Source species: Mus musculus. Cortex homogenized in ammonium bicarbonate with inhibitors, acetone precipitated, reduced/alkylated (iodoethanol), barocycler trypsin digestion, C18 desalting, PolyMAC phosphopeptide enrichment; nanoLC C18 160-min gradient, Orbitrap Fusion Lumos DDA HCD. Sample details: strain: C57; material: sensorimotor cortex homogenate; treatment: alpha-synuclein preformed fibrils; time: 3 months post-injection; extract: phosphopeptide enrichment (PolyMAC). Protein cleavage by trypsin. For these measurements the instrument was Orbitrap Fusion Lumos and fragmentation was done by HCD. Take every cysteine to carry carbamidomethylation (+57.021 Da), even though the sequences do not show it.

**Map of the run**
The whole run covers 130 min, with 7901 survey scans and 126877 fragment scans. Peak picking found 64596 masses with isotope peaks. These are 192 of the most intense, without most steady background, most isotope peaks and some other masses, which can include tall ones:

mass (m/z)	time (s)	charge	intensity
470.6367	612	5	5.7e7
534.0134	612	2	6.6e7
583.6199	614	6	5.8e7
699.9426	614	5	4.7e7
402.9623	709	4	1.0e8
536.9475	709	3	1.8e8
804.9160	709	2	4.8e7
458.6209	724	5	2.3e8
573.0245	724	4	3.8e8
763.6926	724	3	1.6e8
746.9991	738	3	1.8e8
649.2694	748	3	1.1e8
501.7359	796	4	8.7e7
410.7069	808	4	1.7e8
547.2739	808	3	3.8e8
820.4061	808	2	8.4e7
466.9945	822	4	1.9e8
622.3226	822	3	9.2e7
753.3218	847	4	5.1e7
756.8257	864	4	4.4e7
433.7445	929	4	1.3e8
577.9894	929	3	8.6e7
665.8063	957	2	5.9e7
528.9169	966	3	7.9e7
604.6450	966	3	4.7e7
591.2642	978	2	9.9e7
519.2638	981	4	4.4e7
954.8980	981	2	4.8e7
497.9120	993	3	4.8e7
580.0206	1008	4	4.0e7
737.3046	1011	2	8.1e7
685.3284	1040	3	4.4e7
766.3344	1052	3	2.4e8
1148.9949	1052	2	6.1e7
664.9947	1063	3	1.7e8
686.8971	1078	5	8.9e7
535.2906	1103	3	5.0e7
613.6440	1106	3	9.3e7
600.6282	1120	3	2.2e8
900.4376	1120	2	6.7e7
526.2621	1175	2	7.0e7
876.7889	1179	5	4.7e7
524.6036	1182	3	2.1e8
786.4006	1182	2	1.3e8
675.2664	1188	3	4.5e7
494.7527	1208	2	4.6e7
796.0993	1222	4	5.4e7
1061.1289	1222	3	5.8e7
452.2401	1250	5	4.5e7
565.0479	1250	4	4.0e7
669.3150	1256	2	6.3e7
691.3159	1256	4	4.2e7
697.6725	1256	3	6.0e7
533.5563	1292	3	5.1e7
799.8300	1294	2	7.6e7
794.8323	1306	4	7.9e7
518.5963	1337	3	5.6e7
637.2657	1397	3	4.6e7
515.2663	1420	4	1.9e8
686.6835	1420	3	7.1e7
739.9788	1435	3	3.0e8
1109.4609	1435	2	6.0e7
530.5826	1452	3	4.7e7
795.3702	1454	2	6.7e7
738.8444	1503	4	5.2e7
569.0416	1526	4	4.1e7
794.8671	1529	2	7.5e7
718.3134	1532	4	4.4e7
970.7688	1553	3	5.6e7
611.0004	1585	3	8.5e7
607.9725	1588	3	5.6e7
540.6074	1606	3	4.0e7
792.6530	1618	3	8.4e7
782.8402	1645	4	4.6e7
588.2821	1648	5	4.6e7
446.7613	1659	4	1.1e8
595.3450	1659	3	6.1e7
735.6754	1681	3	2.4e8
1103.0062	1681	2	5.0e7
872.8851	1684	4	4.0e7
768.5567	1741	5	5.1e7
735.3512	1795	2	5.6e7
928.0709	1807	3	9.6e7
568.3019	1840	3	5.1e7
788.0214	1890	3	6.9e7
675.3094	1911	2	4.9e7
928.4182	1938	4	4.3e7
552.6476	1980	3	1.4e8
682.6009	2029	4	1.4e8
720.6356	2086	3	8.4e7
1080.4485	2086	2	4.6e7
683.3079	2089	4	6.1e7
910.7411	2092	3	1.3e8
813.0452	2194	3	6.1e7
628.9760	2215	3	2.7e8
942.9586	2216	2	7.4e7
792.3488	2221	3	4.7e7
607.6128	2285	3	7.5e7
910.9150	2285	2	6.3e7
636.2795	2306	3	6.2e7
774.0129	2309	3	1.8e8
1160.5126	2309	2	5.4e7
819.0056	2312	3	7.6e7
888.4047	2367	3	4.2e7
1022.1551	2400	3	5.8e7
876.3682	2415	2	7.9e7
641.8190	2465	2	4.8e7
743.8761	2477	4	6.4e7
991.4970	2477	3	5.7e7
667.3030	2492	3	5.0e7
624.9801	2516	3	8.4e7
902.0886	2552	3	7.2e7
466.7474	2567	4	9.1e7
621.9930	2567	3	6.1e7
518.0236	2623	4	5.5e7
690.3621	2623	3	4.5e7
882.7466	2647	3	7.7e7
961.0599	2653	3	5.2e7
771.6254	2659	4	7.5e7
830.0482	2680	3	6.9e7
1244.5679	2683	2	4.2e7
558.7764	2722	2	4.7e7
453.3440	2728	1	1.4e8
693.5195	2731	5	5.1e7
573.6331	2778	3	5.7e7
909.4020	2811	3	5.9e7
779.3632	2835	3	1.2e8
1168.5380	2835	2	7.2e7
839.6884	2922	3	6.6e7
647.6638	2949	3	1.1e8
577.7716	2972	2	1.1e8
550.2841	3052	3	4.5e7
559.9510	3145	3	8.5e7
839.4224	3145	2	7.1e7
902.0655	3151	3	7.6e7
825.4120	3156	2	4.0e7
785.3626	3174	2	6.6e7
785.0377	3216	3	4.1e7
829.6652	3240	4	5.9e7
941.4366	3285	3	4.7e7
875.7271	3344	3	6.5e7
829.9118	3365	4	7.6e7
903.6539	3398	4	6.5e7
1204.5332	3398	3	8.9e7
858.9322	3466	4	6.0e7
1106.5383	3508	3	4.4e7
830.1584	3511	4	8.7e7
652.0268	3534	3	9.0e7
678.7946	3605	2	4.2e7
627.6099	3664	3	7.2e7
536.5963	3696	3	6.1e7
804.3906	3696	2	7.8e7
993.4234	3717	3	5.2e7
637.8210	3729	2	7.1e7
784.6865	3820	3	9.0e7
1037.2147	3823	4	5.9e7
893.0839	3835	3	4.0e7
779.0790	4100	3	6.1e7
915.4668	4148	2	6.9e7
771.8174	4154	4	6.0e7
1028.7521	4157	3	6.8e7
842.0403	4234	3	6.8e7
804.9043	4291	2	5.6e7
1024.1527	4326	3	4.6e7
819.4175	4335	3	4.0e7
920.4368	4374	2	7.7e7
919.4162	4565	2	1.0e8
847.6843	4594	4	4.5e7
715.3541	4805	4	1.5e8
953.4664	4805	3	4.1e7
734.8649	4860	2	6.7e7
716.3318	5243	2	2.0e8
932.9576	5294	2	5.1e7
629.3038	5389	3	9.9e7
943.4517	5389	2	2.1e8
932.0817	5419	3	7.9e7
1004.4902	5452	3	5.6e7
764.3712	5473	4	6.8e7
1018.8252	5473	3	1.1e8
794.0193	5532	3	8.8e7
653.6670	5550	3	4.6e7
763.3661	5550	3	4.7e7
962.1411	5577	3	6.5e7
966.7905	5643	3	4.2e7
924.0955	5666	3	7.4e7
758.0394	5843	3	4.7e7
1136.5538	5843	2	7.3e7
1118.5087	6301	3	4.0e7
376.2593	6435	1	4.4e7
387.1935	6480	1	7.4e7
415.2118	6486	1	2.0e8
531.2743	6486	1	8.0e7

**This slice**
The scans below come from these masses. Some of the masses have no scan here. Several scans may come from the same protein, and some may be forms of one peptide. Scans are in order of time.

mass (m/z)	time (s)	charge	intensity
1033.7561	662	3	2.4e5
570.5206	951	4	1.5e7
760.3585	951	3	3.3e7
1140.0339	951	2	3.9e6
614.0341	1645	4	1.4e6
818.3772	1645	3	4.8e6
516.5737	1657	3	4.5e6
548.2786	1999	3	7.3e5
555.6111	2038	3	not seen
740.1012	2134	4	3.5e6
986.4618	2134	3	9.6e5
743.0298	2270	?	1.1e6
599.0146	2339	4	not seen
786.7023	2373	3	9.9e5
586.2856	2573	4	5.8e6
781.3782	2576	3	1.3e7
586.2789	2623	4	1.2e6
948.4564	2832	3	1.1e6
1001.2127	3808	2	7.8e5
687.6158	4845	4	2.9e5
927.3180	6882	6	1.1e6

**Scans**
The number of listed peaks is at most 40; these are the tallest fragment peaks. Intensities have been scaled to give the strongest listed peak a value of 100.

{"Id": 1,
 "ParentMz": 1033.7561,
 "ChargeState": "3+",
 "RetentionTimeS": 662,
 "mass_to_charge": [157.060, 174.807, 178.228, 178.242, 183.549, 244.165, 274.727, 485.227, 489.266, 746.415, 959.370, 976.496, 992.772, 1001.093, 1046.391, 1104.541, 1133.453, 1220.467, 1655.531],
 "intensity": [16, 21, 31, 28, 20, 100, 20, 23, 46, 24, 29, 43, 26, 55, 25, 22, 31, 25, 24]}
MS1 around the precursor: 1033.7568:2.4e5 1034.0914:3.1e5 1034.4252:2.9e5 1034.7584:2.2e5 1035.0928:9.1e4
Marked peaks:
ion	m/z
y2 +PK	244.165
y5 +GST	489.266
y9	976.496
y10 +Q	1104.541
b9-98	959.370
b10-98	1046.391
b12-98	1220.467
precursor-98(3+)	1001.093
Top hit: (ac)-SDDDS(ph)RASTSSSSSSSSNQQTEKEGSTPK, probability 25% / (ac)-S(ph)DDDSRASTSSSSSSSSNQQTEKEGSTPK, probability 20% / (ac)-SDDDSRAS(ph)TSSSSSSSSNQQTEKEGSTPK, probability 15% / (ac)-SDDDSRAST(ph)SSSSSSSSNQQTEKEGSTPK, probability 5%
Same sequence; the site is what is uncertain.

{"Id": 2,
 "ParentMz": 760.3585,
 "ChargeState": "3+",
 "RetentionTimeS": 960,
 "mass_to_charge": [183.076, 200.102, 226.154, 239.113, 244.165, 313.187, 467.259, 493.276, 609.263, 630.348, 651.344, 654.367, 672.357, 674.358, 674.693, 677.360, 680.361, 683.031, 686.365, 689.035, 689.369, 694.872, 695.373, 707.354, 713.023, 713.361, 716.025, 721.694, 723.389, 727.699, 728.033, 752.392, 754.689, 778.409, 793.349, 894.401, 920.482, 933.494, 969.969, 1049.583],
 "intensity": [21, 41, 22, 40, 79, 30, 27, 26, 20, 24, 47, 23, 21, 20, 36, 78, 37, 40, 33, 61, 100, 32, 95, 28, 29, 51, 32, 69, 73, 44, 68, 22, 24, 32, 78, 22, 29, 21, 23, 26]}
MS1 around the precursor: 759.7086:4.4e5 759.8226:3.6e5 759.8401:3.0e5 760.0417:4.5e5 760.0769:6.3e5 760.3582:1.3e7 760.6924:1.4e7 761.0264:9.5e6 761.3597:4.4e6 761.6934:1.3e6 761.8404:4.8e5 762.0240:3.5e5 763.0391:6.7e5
Marked peaks:
ion	m/z
y2 +PK	244.165
y5 +PTS(ph)	609.263
y7 +PS	793.349
y8 +T	894.401
b2 +AQ	200.102
b6	654.367
y2-18	226.154
y3-98	313.187
y7-98	695.373
b2-17	183.076
b3-18	239.113
b7-98	723.389
b10-98	1049.583
b13-98(2+)	694.872
precursor-98(3+)	727.699
precursor-17(3+)	754.689
precursor-98(3+) iso1	728.033
Top hit: AQGQIRS(ph)PTKTHTPSPTS(ph)PK, probability 85% / AQGQIRSPTKT(ph)HTPSPTS(ph)PK, probability 5%
Same sequence; the site is what is uncertain.

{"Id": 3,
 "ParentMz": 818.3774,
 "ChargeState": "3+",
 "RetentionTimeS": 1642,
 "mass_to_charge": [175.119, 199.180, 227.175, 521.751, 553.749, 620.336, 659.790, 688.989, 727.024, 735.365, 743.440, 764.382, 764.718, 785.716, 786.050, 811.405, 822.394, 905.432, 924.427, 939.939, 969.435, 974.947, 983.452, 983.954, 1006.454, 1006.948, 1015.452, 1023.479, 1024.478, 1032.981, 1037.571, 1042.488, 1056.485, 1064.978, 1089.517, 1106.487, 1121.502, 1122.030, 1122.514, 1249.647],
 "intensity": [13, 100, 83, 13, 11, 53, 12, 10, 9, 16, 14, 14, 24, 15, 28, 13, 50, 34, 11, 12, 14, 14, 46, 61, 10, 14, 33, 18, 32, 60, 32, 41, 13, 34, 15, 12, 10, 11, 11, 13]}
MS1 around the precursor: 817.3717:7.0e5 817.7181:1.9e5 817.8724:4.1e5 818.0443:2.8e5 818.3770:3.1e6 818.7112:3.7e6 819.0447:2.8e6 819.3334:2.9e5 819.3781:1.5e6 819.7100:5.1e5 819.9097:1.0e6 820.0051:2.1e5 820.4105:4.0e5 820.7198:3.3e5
Marked peaks:
ion	m/z
y1 +R	175.119
y6	620.336
y7 +D	735.365
y8 +S	822.394
y9 +M(ox)	969.435
y10 +H	1106.487
y10(2+)	553.749
y12(2+) +PD	659.790
b2 +IL	227.175
b7	743.440
y9-64	905.432
y10-64	1042.488
y10-64(2+)	521.751
y19-98(2+)	1015.452
y20-98(2+)	1064.978
b10-98	1037.571
b12-98	1249.647
a2	199.180
precursor-98(3+)	785.716
precursor-98(3+) iso1	786.050
Top hit: ILVSSSRPQS(ph)PDHM(ox)SDASISSR, probability 75% / ILVS(ph)SSRPQSPDHM(ox)SDASISSR, probability 5%
Same sequence; the site is what is uncertain.

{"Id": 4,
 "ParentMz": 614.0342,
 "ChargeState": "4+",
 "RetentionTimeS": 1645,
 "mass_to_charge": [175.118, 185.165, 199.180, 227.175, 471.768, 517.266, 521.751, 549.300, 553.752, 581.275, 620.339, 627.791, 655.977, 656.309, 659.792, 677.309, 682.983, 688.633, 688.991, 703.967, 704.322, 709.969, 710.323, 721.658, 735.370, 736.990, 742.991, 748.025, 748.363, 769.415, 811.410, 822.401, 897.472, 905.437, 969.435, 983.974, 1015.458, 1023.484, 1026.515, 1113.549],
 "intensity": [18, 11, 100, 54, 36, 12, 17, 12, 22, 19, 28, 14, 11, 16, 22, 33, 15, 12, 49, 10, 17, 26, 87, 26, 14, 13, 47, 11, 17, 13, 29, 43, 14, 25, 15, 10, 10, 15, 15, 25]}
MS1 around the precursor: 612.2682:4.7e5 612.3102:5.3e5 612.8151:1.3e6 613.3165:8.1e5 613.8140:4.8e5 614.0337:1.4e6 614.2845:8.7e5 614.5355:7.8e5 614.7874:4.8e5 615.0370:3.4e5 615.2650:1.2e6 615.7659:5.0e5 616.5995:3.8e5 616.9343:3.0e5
Marked peaks:
ion	m/z
y1 +R	175.118
y5	549.300
y6 +A	620.339
y7 +D	735.370
y8 +S	822.401
y9 +M(ox)	969.435
y10(2+) +H	553.752
y12(2+) +PD	659.792
y19(3+)	709.969
y20(3+) +V	742.991
b2 +IL	227.175
y9-64	905.437
y10-64(2+)	521.751
y12-64(2+)	627.791
y19-98(2+)	1015.458
a2	199.180
Top hit: ILVSSSRPQS(ph)PDHM(ox)SDASISSR, probability 50% / ILVS(ph)SSRPQSPDHM(ox)SDASISSR, probability 15% / ILVSS(ph)SRPQSPDHM(ox)SDASISSR, probability 15% / ILVSSS(ph)RPQSPDHM(ox)SDASISSR, probability 10%
Same sequence; the site is what is uncertain.

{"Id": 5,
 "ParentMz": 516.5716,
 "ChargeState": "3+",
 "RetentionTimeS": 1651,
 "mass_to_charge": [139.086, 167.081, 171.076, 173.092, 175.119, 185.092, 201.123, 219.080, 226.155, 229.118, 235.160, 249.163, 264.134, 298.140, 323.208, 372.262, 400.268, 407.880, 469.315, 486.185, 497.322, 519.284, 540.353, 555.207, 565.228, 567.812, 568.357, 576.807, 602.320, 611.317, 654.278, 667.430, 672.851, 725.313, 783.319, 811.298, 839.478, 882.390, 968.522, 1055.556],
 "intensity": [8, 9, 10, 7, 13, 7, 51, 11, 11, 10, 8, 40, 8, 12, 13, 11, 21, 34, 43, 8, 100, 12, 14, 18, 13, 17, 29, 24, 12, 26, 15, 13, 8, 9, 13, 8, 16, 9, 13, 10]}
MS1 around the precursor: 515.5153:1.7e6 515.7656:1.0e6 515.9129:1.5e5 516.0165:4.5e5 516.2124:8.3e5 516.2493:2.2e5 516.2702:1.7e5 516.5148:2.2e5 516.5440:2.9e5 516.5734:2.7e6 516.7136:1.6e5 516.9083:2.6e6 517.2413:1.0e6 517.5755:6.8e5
Marked peaks:
ion	m/z
y1 +R	175.119
y3 +PK	400.268
y4 +P	497.322
y4(2+)	249.163
y5 +A	568.357
y6 +V	667.430
y8 +GD	839.478
y9 +E	968.522
y10 +S	1055.556
y11(2+) +P	576.807
b2 +DL	229.118
y12-98(2+)	611.317
b3-98	298.140
b8-98	783.319
b9-98	882.390
a2	201.123
PS-18 internal	167.081
PS internal	185.092
PK internal	226.155
PPK internal	323.208
PSEGD internal	486.185
Top hit: DLS(ph)PSEGDVAPPKR, probability 90%

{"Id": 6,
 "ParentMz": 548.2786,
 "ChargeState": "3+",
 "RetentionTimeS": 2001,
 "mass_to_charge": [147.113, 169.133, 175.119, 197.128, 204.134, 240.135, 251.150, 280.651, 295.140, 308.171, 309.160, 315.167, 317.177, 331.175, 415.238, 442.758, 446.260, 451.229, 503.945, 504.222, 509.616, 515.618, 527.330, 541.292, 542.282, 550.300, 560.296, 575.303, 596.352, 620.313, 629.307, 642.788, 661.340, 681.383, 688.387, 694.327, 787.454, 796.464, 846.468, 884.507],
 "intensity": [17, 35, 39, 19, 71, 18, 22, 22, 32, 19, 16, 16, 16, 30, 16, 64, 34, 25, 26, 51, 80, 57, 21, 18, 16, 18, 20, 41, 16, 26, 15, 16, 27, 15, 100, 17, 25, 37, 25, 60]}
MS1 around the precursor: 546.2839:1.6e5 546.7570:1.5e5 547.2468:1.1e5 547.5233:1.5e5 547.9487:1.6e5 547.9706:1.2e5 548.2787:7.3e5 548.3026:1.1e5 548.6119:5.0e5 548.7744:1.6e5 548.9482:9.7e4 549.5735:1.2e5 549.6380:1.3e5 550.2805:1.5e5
Marked peaks:
ion	m/z
y1 +K	147.113
y2 +G	204.134
y4 +LE	446.260
y5 +E	575.303
y6 +L	688.387
y7 +V	787.454
y8 +P	884.507
y8(2+)	442.758
y3-18	315.167
b3-98	295.140
b5-98	560.296
b5-98(2+)	280.651
b6-98	661.340
b6-98(2+)	331.175
b10-98(2+)	550.300
precursor-98(3+)	515.618
PV-28 internal	169.133
PV internal	197.128
PVLELE internal	681.383
Top hit: S(ph)PQKHTPVLELEGK, probability 99%

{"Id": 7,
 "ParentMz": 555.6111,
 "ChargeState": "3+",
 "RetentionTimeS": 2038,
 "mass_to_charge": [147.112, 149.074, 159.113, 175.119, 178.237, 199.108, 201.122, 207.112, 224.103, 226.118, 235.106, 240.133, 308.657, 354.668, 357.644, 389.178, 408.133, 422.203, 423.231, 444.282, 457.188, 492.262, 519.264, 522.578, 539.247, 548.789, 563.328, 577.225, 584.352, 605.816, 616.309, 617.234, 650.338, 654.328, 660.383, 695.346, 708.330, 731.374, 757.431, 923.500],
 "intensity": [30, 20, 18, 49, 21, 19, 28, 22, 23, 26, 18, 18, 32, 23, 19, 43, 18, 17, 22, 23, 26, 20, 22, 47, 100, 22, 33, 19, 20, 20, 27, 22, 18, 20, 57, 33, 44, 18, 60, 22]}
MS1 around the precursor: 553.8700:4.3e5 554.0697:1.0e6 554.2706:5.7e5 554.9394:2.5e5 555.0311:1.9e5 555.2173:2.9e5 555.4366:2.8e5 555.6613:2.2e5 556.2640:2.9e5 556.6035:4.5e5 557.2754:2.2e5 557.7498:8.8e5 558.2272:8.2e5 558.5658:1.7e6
Marked peaks:
ion	m/z
y1 +R	175.119
y5	563.328
y6 +P	660.383
y7 +P	757.431
b6	617.234
b5-98	422.203
b7-98	616.309
Top hit: S(ph)PSPAPPPPPPPPPPR, probability 65% / SPS(ph)PAPPPPPPPPPPR, probability 20%
Same sequence; the site is what is uncertain.

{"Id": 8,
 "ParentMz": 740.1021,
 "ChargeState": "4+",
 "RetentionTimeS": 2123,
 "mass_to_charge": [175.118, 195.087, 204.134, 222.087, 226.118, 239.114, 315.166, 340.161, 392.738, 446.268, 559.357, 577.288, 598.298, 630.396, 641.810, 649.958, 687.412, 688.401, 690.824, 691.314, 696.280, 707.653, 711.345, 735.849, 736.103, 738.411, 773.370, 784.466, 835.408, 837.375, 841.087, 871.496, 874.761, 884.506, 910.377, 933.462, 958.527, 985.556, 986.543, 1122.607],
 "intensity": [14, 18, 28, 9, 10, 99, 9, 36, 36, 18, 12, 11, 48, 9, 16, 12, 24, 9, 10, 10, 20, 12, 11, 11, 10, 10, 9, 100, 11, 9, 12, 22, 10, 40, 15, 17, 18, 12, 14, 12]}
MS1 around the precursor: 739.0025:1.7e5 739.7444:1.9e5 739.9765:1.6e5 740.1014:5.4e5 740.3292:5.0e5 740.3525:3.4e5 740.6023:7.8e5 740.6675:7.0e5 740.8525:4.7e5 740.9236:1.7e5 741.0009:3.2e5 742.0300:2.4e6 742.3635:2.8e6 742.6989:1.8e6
Marked peaks:
ion	m/z
y2 +GK	204.134
y8	884.506
y9 +T	985.556
y10 +H	1122.607
y13(2+) +PQK	738.411
b2 +TH	239.114
b3 +T	340.161
y3-18	315.166
precursor-17(4+)	735.849
precursor-17(4+) iso1	736.103
Top hit: THTPS(ph)PTSPKSNS(ph)PQKHTPVLELEGK, probability 30% / THTPSPTS(ph)PKSNS(ph)PQKHTPVLELEGK, probability 25% / THTPS(ph)PTS(ph)PKSNSPQKHTPVLELEGK, probability 15% / THTPSPTSPKS(ph)NS(ph)PQKHTPVLELEGK, probability 5%
Same sequence; the site is what is uncertain.

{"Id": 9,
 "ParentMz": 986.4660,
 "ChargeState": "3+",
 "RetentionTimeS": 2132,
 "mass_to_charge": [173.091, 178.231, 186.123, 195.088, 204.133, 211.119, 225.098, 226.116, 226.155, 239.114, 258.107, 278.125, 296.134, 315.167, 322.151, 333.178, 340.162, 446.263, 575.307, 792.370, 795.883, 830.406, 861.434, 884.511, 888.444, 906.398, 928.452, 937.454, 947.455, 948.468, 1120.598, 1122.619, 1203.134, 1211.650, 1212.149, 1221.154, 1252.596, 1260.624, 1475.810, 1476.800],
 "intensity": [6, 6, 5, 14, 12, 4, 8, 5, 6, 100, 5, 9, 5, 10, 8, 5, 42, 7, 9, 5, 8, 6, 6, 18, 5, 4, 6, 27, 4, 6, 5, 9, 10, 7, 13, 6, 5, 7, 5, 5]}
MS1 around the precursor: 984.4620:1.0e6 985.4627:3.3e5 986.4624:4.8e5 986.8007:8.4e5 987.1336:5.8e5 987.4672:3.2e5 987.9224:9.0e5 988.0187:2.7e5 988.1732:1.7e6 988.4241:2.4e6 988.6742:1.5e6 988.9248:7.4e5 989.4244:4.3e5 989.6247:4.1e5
Marked peaks:
ion	m/z
y2 +GK	204.133
y3 +E	333.178
y4 +L	446.263
y5 +E	575.307
y8 +PVL	884.511
y10 +HT	1122.619
b2 +TH	239.114
b3 +T	340.162
y2-18	186.123
y3-18	315.167
y23-98(2+)	1260.624
b3-18	322.151
a2	211.119
PK internal	226.155
Top hit: THTPSPTS(ph)PKSNS(ph)PQKHTPVLELEGK, probability 20% / THTPS(ph)PTSPKSNS(ph)PQKHTPVLELEGK, probability 20% / THTPS(ph)PTS(ph)PKSNSPQKHTPVLELEGK, probability 15% / THTPSPTSPKS(ph)NS(ph)PQKHTPVLELEGK, probability 5%
Same sequence; the site is what is uncertain.

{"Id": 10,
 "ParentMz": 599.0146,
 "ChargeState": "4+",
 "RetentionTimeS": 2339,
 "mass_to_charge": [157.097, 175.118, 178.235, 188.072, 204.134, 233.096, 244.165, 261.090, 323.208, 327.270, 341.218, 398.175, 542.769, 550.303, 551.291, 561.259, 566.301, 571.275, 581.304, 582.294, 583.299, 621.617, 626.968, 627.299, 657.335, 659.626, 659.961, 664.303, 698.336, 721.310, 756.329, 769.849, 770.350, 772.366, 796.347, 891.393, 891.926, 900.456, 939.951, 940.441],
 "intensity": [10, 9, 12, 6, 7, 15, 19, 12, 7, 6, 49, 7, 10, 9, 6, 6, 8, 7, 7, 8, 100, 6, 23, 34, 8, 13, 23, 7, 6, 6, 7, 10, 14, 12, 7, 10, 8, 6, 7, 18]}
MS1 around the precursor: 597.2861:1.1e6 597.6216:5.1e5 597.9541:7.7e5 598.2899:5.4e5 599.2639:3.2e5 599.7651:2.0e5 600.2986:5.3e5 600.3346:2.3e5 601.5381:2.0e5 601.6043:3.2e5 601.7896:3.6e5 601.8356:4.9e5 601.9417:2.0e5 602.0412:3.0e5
Marked peaks:
ion	m/z
y2 +PK	244.165
y3 +P	341.218
y6 +NMA	657.335
y7 +D	772.366
y8 +K	900.456
y10(2+) +PS	542.769
y17(3+)	659.626
b2 +GV	157.097
y3-18	323.208
y17-98(2+)	939.951
y17(3+) iso1	659.961
Top hit: GVMEPPERDMS(ph)PSKDNMAPPK, probability 85%

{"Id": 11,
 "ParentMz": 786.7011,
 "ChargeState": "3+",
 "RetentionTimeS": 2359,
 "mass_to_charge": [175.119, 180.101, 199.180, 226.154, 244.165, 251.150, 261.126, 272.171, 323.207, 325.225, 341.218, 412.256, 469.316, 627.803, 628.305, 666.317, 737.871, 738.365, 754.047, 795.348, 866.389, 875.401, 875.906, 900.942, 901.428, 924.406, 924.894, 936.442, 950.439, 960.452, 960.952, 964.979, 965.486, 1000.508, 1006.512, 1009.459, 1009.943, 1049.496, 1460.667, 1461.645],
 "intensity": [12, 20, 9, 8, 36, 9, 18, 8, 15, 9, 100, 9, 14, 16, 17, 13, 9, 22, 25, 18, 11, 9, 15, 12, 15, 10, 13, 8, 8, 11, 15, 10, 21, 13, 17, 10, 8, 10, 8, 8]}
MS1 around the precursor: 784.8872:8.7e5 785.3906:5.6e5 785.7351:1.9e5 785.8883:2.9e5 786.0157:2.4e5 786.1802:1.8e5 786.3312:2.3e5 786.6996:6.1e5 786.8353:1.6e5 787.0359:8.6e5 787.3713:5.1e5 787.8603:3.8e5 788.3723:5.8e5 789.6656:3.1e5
Marked peaks:
ion	m/z
y2 +PK	244.165
y3 +P	341.218
y4 +A	412.256
y10	1006.512
b16(2+)	924.406
b18(2+) +VA	1009.459
y2-18	226.154
y3-18	323.207
y17-98(2+)	900.942
y18-98(2+)	936.442
b3-64	325.225
b11-98(2+)	627.803
b16-98(2+)	875.401
b18-98(2+)	960.452
precursor-98(3+)	754.047
IM(ox) internal	261.126
b11-98(2+) iso1	628.305
b16-98(2+) iso1	875.906
b18-98(2+) iso1	960.952
Top hit: KIM(ox)APPERDMS(ph)PPEGDVAPPK, probability 85%

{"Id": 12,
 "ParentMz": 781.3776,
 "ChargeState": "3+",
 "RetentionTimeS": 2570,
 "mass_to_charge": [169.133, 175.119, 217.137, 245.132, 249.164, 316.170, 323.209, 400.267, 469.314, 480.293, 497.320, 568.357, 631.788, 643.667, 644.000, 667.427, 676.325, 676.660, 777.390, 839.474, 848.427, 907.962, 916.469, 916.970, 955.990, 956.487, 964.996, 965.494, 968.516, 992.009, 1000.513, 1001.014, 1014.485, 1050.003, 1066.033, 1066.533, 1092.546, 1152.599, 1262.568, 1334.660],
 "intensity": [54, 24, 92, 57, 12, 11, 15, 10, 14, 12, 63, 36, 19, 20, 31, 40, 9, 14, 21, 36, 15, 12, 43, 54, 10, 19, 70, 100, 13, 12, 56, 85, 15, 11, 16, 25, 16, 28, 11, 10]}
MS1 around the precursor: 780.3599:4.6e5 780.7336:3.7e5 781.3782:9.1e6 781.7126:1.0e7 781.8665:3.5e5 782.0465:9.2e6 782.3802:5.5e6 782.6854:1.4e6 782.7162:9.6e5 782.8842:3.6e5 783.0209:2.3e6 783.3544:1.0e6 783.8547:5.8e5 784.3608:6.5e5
Relative to scan 5, this peptide measures about 794.42 Da heavier. Recurring here: scan 5's y1, y3, y4, y4(2+), y5, y6, y8 and y9.
Marked peaks:
ion	m/z
y1 +R	175.119
y3 +PK	400.267
y4 +P	497.320
y4(2+)	249.164
y5 +A	568.357
y6 +V	667.427
y8 +GD	839.474
y9 +E	968.516
y11 +PS	1152.599
y18(3+)	676.325
b2 +IM	245.132
b3 +A	316.170
y4-17	480.293
y17-98(2+)	916.469
y18-98(2+)	964.996
y19-98(2+)	1000.513
y20-98(2+)	1066.033
b10-98	1092.546
a2	217.137
PPK internal	323.209
y18(3+) iso1	676.660
y17-98(2+) iso1	916.970
y18-98(2+) iso1	965.494
y19-98(2+) iso1	1001.014
y20-98(2+) iso1	1066.533
Top hit: IMAPPERDLS(ph)PSEGDVAPPKR, probability 98%

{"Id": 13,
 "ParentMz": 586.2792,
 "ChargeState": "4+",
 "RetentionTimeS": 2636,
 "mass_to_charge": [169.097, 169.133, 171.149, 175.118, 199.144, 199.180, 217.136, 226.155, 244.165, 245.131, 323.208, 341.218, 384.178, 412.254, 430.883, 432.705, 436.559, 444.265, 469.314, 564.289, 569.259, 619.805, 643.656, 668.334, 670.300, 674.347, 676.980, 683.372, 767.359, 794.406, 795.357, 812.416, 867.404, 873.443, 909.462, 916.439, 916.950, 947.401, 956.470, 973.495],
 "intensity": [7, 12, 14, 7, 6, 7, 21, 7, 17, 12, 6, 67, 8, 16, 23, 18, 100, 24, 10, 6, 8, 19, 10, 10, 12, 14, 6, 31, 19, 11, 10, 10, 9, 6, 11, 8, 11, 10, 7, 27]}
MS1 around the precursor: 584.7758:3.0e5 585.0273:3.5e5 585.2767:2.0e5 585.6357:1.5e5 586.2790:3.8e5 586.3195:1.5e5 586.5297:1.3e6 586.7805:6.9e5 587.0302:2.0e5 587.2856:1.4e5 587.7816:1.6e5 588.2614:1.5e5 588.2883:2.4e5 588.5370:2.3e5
Compared with scan 11, this peptide measures about 15.99 Da lighter. The peaks in common include that scan's y2, y3 and y4.
Marked peaks:
ion	m/z
y2 +PK	244.165
y3 +P	341.218
y4 +A	412.254
y7 +GDV	683.372
y8 +E	812.416
y9 +P	909.462
b4	444.265
y2-18	226.155
y3-18	323.208
y8-18	794.406
b11-98(2+)	619.805
b12-98(2+)	668.334
b16-98(2+)	867.404
PEGDVA internal	569.259
Top hit: KIMAPPERDMS(ph)PPEGDVAPPK, probability 90%

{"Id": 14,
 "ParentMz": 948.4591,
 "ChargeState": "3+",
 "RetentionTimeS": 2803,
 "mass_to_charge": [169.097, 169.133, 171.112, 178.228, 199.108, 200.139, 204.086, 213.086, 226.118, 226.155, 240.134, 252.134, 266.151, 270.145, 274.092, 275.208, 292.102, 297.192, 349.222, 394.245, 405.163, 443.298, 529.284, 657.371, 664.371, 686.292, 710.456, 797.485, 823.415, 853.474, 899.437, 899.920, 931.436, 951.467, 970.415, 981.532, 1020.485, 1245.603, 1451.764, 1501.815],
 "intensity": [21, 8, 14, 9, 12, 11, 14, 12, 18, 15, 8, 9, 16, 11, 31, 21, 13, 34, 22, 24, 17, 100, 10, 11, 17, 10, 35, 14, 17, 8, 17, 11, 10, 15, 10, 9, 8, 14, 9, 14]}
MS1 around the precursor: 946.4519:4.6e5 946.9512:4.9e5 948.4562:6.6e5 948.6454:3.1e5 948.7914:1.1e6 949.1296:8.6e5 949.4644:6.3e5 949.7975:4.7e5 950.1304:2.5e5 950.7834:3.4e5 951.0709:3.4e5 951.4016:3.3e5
Marked peaks:
ion	m/z
y2 +KK	275.208
y4 +PA	443.298
y7 +PAV	710.456
y8 +S	797.485
b2 +KP	226.155
b4 +PA	394.245
b9	951.467
y14-98	1451.764
b7-98	657.371
PPA internal	266.151
PAK internal	297.192
PPS(ph)PVQ internal	686.292
Top hit: KPPAPPS(ph)PVQSQS(ph)PSTNWSPAVPAKK, probability 40% / KPPAPPS(ph)PVQSQSPS(ph)TNWSPAVPAKK, probability 20% / KPPAPPS(ph)PVQSQSPST(ph)NWSPAVPAKK, probability 15%
Same sequence; the site is what is uncertain.

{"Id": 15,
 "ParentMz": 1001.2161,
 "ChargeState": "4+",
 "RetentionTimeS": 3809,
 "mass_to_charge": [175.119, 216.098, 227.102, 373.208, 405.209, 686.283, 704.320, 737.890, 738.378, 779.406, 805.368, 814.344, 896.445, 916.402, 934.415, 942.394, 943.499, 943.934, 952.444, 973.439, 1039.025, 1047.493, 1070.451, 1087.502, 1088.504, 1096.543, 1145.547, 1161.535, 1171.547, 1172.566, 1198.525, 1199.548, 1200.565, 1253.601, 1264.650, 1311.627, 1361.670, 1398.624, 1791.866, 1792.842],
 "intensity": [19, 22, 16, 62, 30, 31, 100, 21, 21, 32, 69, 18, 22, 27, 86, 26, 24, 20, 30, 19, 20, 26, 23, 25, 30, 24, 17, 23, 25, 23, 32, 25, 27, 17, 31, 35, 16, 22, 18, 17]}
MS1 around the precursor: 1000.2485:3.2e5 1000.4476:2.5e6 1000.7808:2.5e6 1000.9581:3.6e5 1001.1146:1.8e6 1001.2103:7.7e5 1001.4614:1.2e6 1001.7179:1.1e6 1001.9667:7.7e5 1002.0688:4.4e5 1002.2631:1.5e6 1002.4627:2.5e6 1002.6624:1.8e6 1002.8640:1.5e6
Marked peaks:
ion	m/z
y1 +R	175.119
y3 +TE	405.209
y6 +PSD	704.320
y7 +T	805.368
y8 +E	934.415
y9 +L	1047.493
y10 +N	1161.535
y29(3+)	1088.504
b12	1311.627
y8-18	916.402
b17-98	1791.866
b17-98(2+)	896.445
TN internal	216.098
EP internal	227.102
Top hit: GIMEPPNRDTSLPKGDT(ph)PPPETITDTNLETPSDTER, probability 70% / GIMEPPNRDTSLPKGDTPPPETIT(ph)DTNLETPSDTER, probability 5%
Same sequence; the site is what is uncertain.

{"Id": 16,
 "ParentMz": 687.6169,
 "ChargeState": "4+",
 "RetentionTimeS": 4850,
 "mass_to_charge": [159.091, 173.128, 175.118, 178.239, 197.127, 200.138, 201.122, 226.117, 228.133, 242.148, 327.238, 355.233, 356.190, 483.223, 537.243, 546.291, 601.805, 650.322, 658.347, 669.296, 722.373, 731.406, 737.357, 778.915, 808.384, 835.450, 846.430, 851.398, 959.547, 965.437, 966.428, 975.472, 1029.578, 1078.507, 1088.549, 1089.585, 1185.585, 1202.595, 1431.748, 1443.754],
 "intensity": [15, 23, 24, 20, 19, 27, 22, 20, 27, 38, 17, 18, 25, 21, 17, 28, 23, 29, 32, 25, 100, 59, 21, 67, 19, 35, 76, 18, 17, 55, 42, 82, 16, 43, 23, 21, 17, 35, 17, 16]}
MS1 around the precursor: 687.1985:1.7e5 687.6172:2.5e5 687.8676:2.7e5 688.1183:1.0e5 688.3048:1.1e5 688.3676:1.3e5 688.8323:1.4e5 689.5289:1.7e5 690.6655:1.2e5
Marked peaks:
ion	m/z
y1 +R	175.118
y5	546.291
y7 +GK	731.406
y8 +N(deam)	846.430
y9 +E	975.472
y10 +I	1088.549
y11 +N	1202.595
y11(2+)	601.805
y12(2+) +I	658.347
y14 +GA	1443.754
y14(2+)	722.373
y15(2+) +I	778.915
y16(2+) +L	835.450
b5	537.243
b6 +I	650.322
b7 +S	737.357
b8 +N	851.398
b9 +N	965.437
b9(2+)	483.223
b10 +L	1078.507
y11-17	1185.585
IS-28 internal	173.128
KA internal	200.138
IS internal	201.122
NI internal	228.133
IGA internal	242.148
LIGA internal	355.233
GAIN internal	356.190
Top hit: GHLDNISNNLLIGAINIEN(deam)GKANSVR, probability 98%

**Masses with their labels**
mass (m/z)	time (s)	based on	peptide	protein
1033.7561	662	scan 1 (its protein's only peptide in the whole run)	(ac)-SDDDS(ph)RASTSSSSSSSSNQQTEKEGSTPK (only a guess)	Ube2e1, if the peptide is right (rests on one peptide)
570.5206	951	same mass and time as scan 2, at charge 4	AQGQIRS(ph)PTKTHTPSPTS(ph)PK (site uncertain)	Cap2
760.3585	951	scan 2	AQGQIRS(ph)PTKTHTPSPTS(ph)PK (site uncertain)	Cap2
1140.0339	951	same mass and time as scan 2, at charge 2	AQGQIRS(ph)PTKTHTPSPTS(ph)PK (site uncertain)	Cap2
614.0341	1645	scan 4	ILVSSSRPQS(ph)PDHM(ox)SDASISSR (site uncertain)	Cracdl
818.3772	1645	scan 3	ILVSSSRPQS(ph)PDHM(ox)SDASISSR (uncertain)	Cracdl, if the peptide is right
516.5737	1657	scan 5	DLS(ph)PSEGDVAPPKR	Cracdl
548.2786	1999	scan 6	S(ph)PQKHTPVLELEGK	Cap2
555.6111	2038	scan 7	S(ph)PSPAPPPPPPPPPPR (site uncertain)	Srrm1
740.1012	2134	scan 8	THTPS(ph)PTSPKSNS(ph)PQKHTPVLELEGK (only a guess)	Cap2, if the peptide is right
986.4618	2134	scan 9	THTPSPTS(ph)PKSNS(ph)PQKHTPVLELEGK (only a guess)	Cap2, if the peptide is right
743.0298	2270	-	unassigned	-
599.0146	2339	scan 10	GVMEPPERDMS(ph)PSKDNMAPPK	Cracdl
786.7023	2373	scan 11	KIM(ox)APPERDMS(ph)PPEGDVAPPK	Cracdl
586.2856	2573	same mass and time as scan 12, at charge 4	IMAPPERDLS(ph)PSEGDVAPPKR	Cracdl
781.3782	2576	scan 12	IMAPPERDLS(ph)PSEGDVAPPKR	Cracdl
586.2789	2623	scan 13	KIMAPPERDMS(ph)PPEGDVAPPK	Cracdl
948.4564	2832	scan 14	KPPAPPS(ph)PVQSQS(ph)PSTNWSPAVPAKK (only a guess)	Srrm1, if the peptide is right
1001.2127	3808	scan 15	GIMEPPNRDTSLPKGDT(ph)PPPETITDTNLETPSDTER (uncertain)	Cracdl, if the peptide is right
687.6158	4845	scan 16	GHLDNISNNLLIGAINIEN(deam)GKANSVR	Aco2
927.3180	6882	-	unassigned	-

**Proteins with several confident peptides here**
- Scans 2 and 6: 2 peptides of Adenylyl cyclase-associated protein 2 (Cap2, Q9CYT6). These scans cover residues 294-313 and 316-329 of its 476 residues. Scans 8 and 9 may belong here too.
- Scans 4, 5, 10, 11, 12 and 13: 5 peptides of Capping protein inhibiting regulator of actin like (Cracdl, E9Q3M9). These scans cover residues 180-201, 455-475, 518-538 and 603-623 of its 1175 residues. Scans 3 and 15 may belong here too.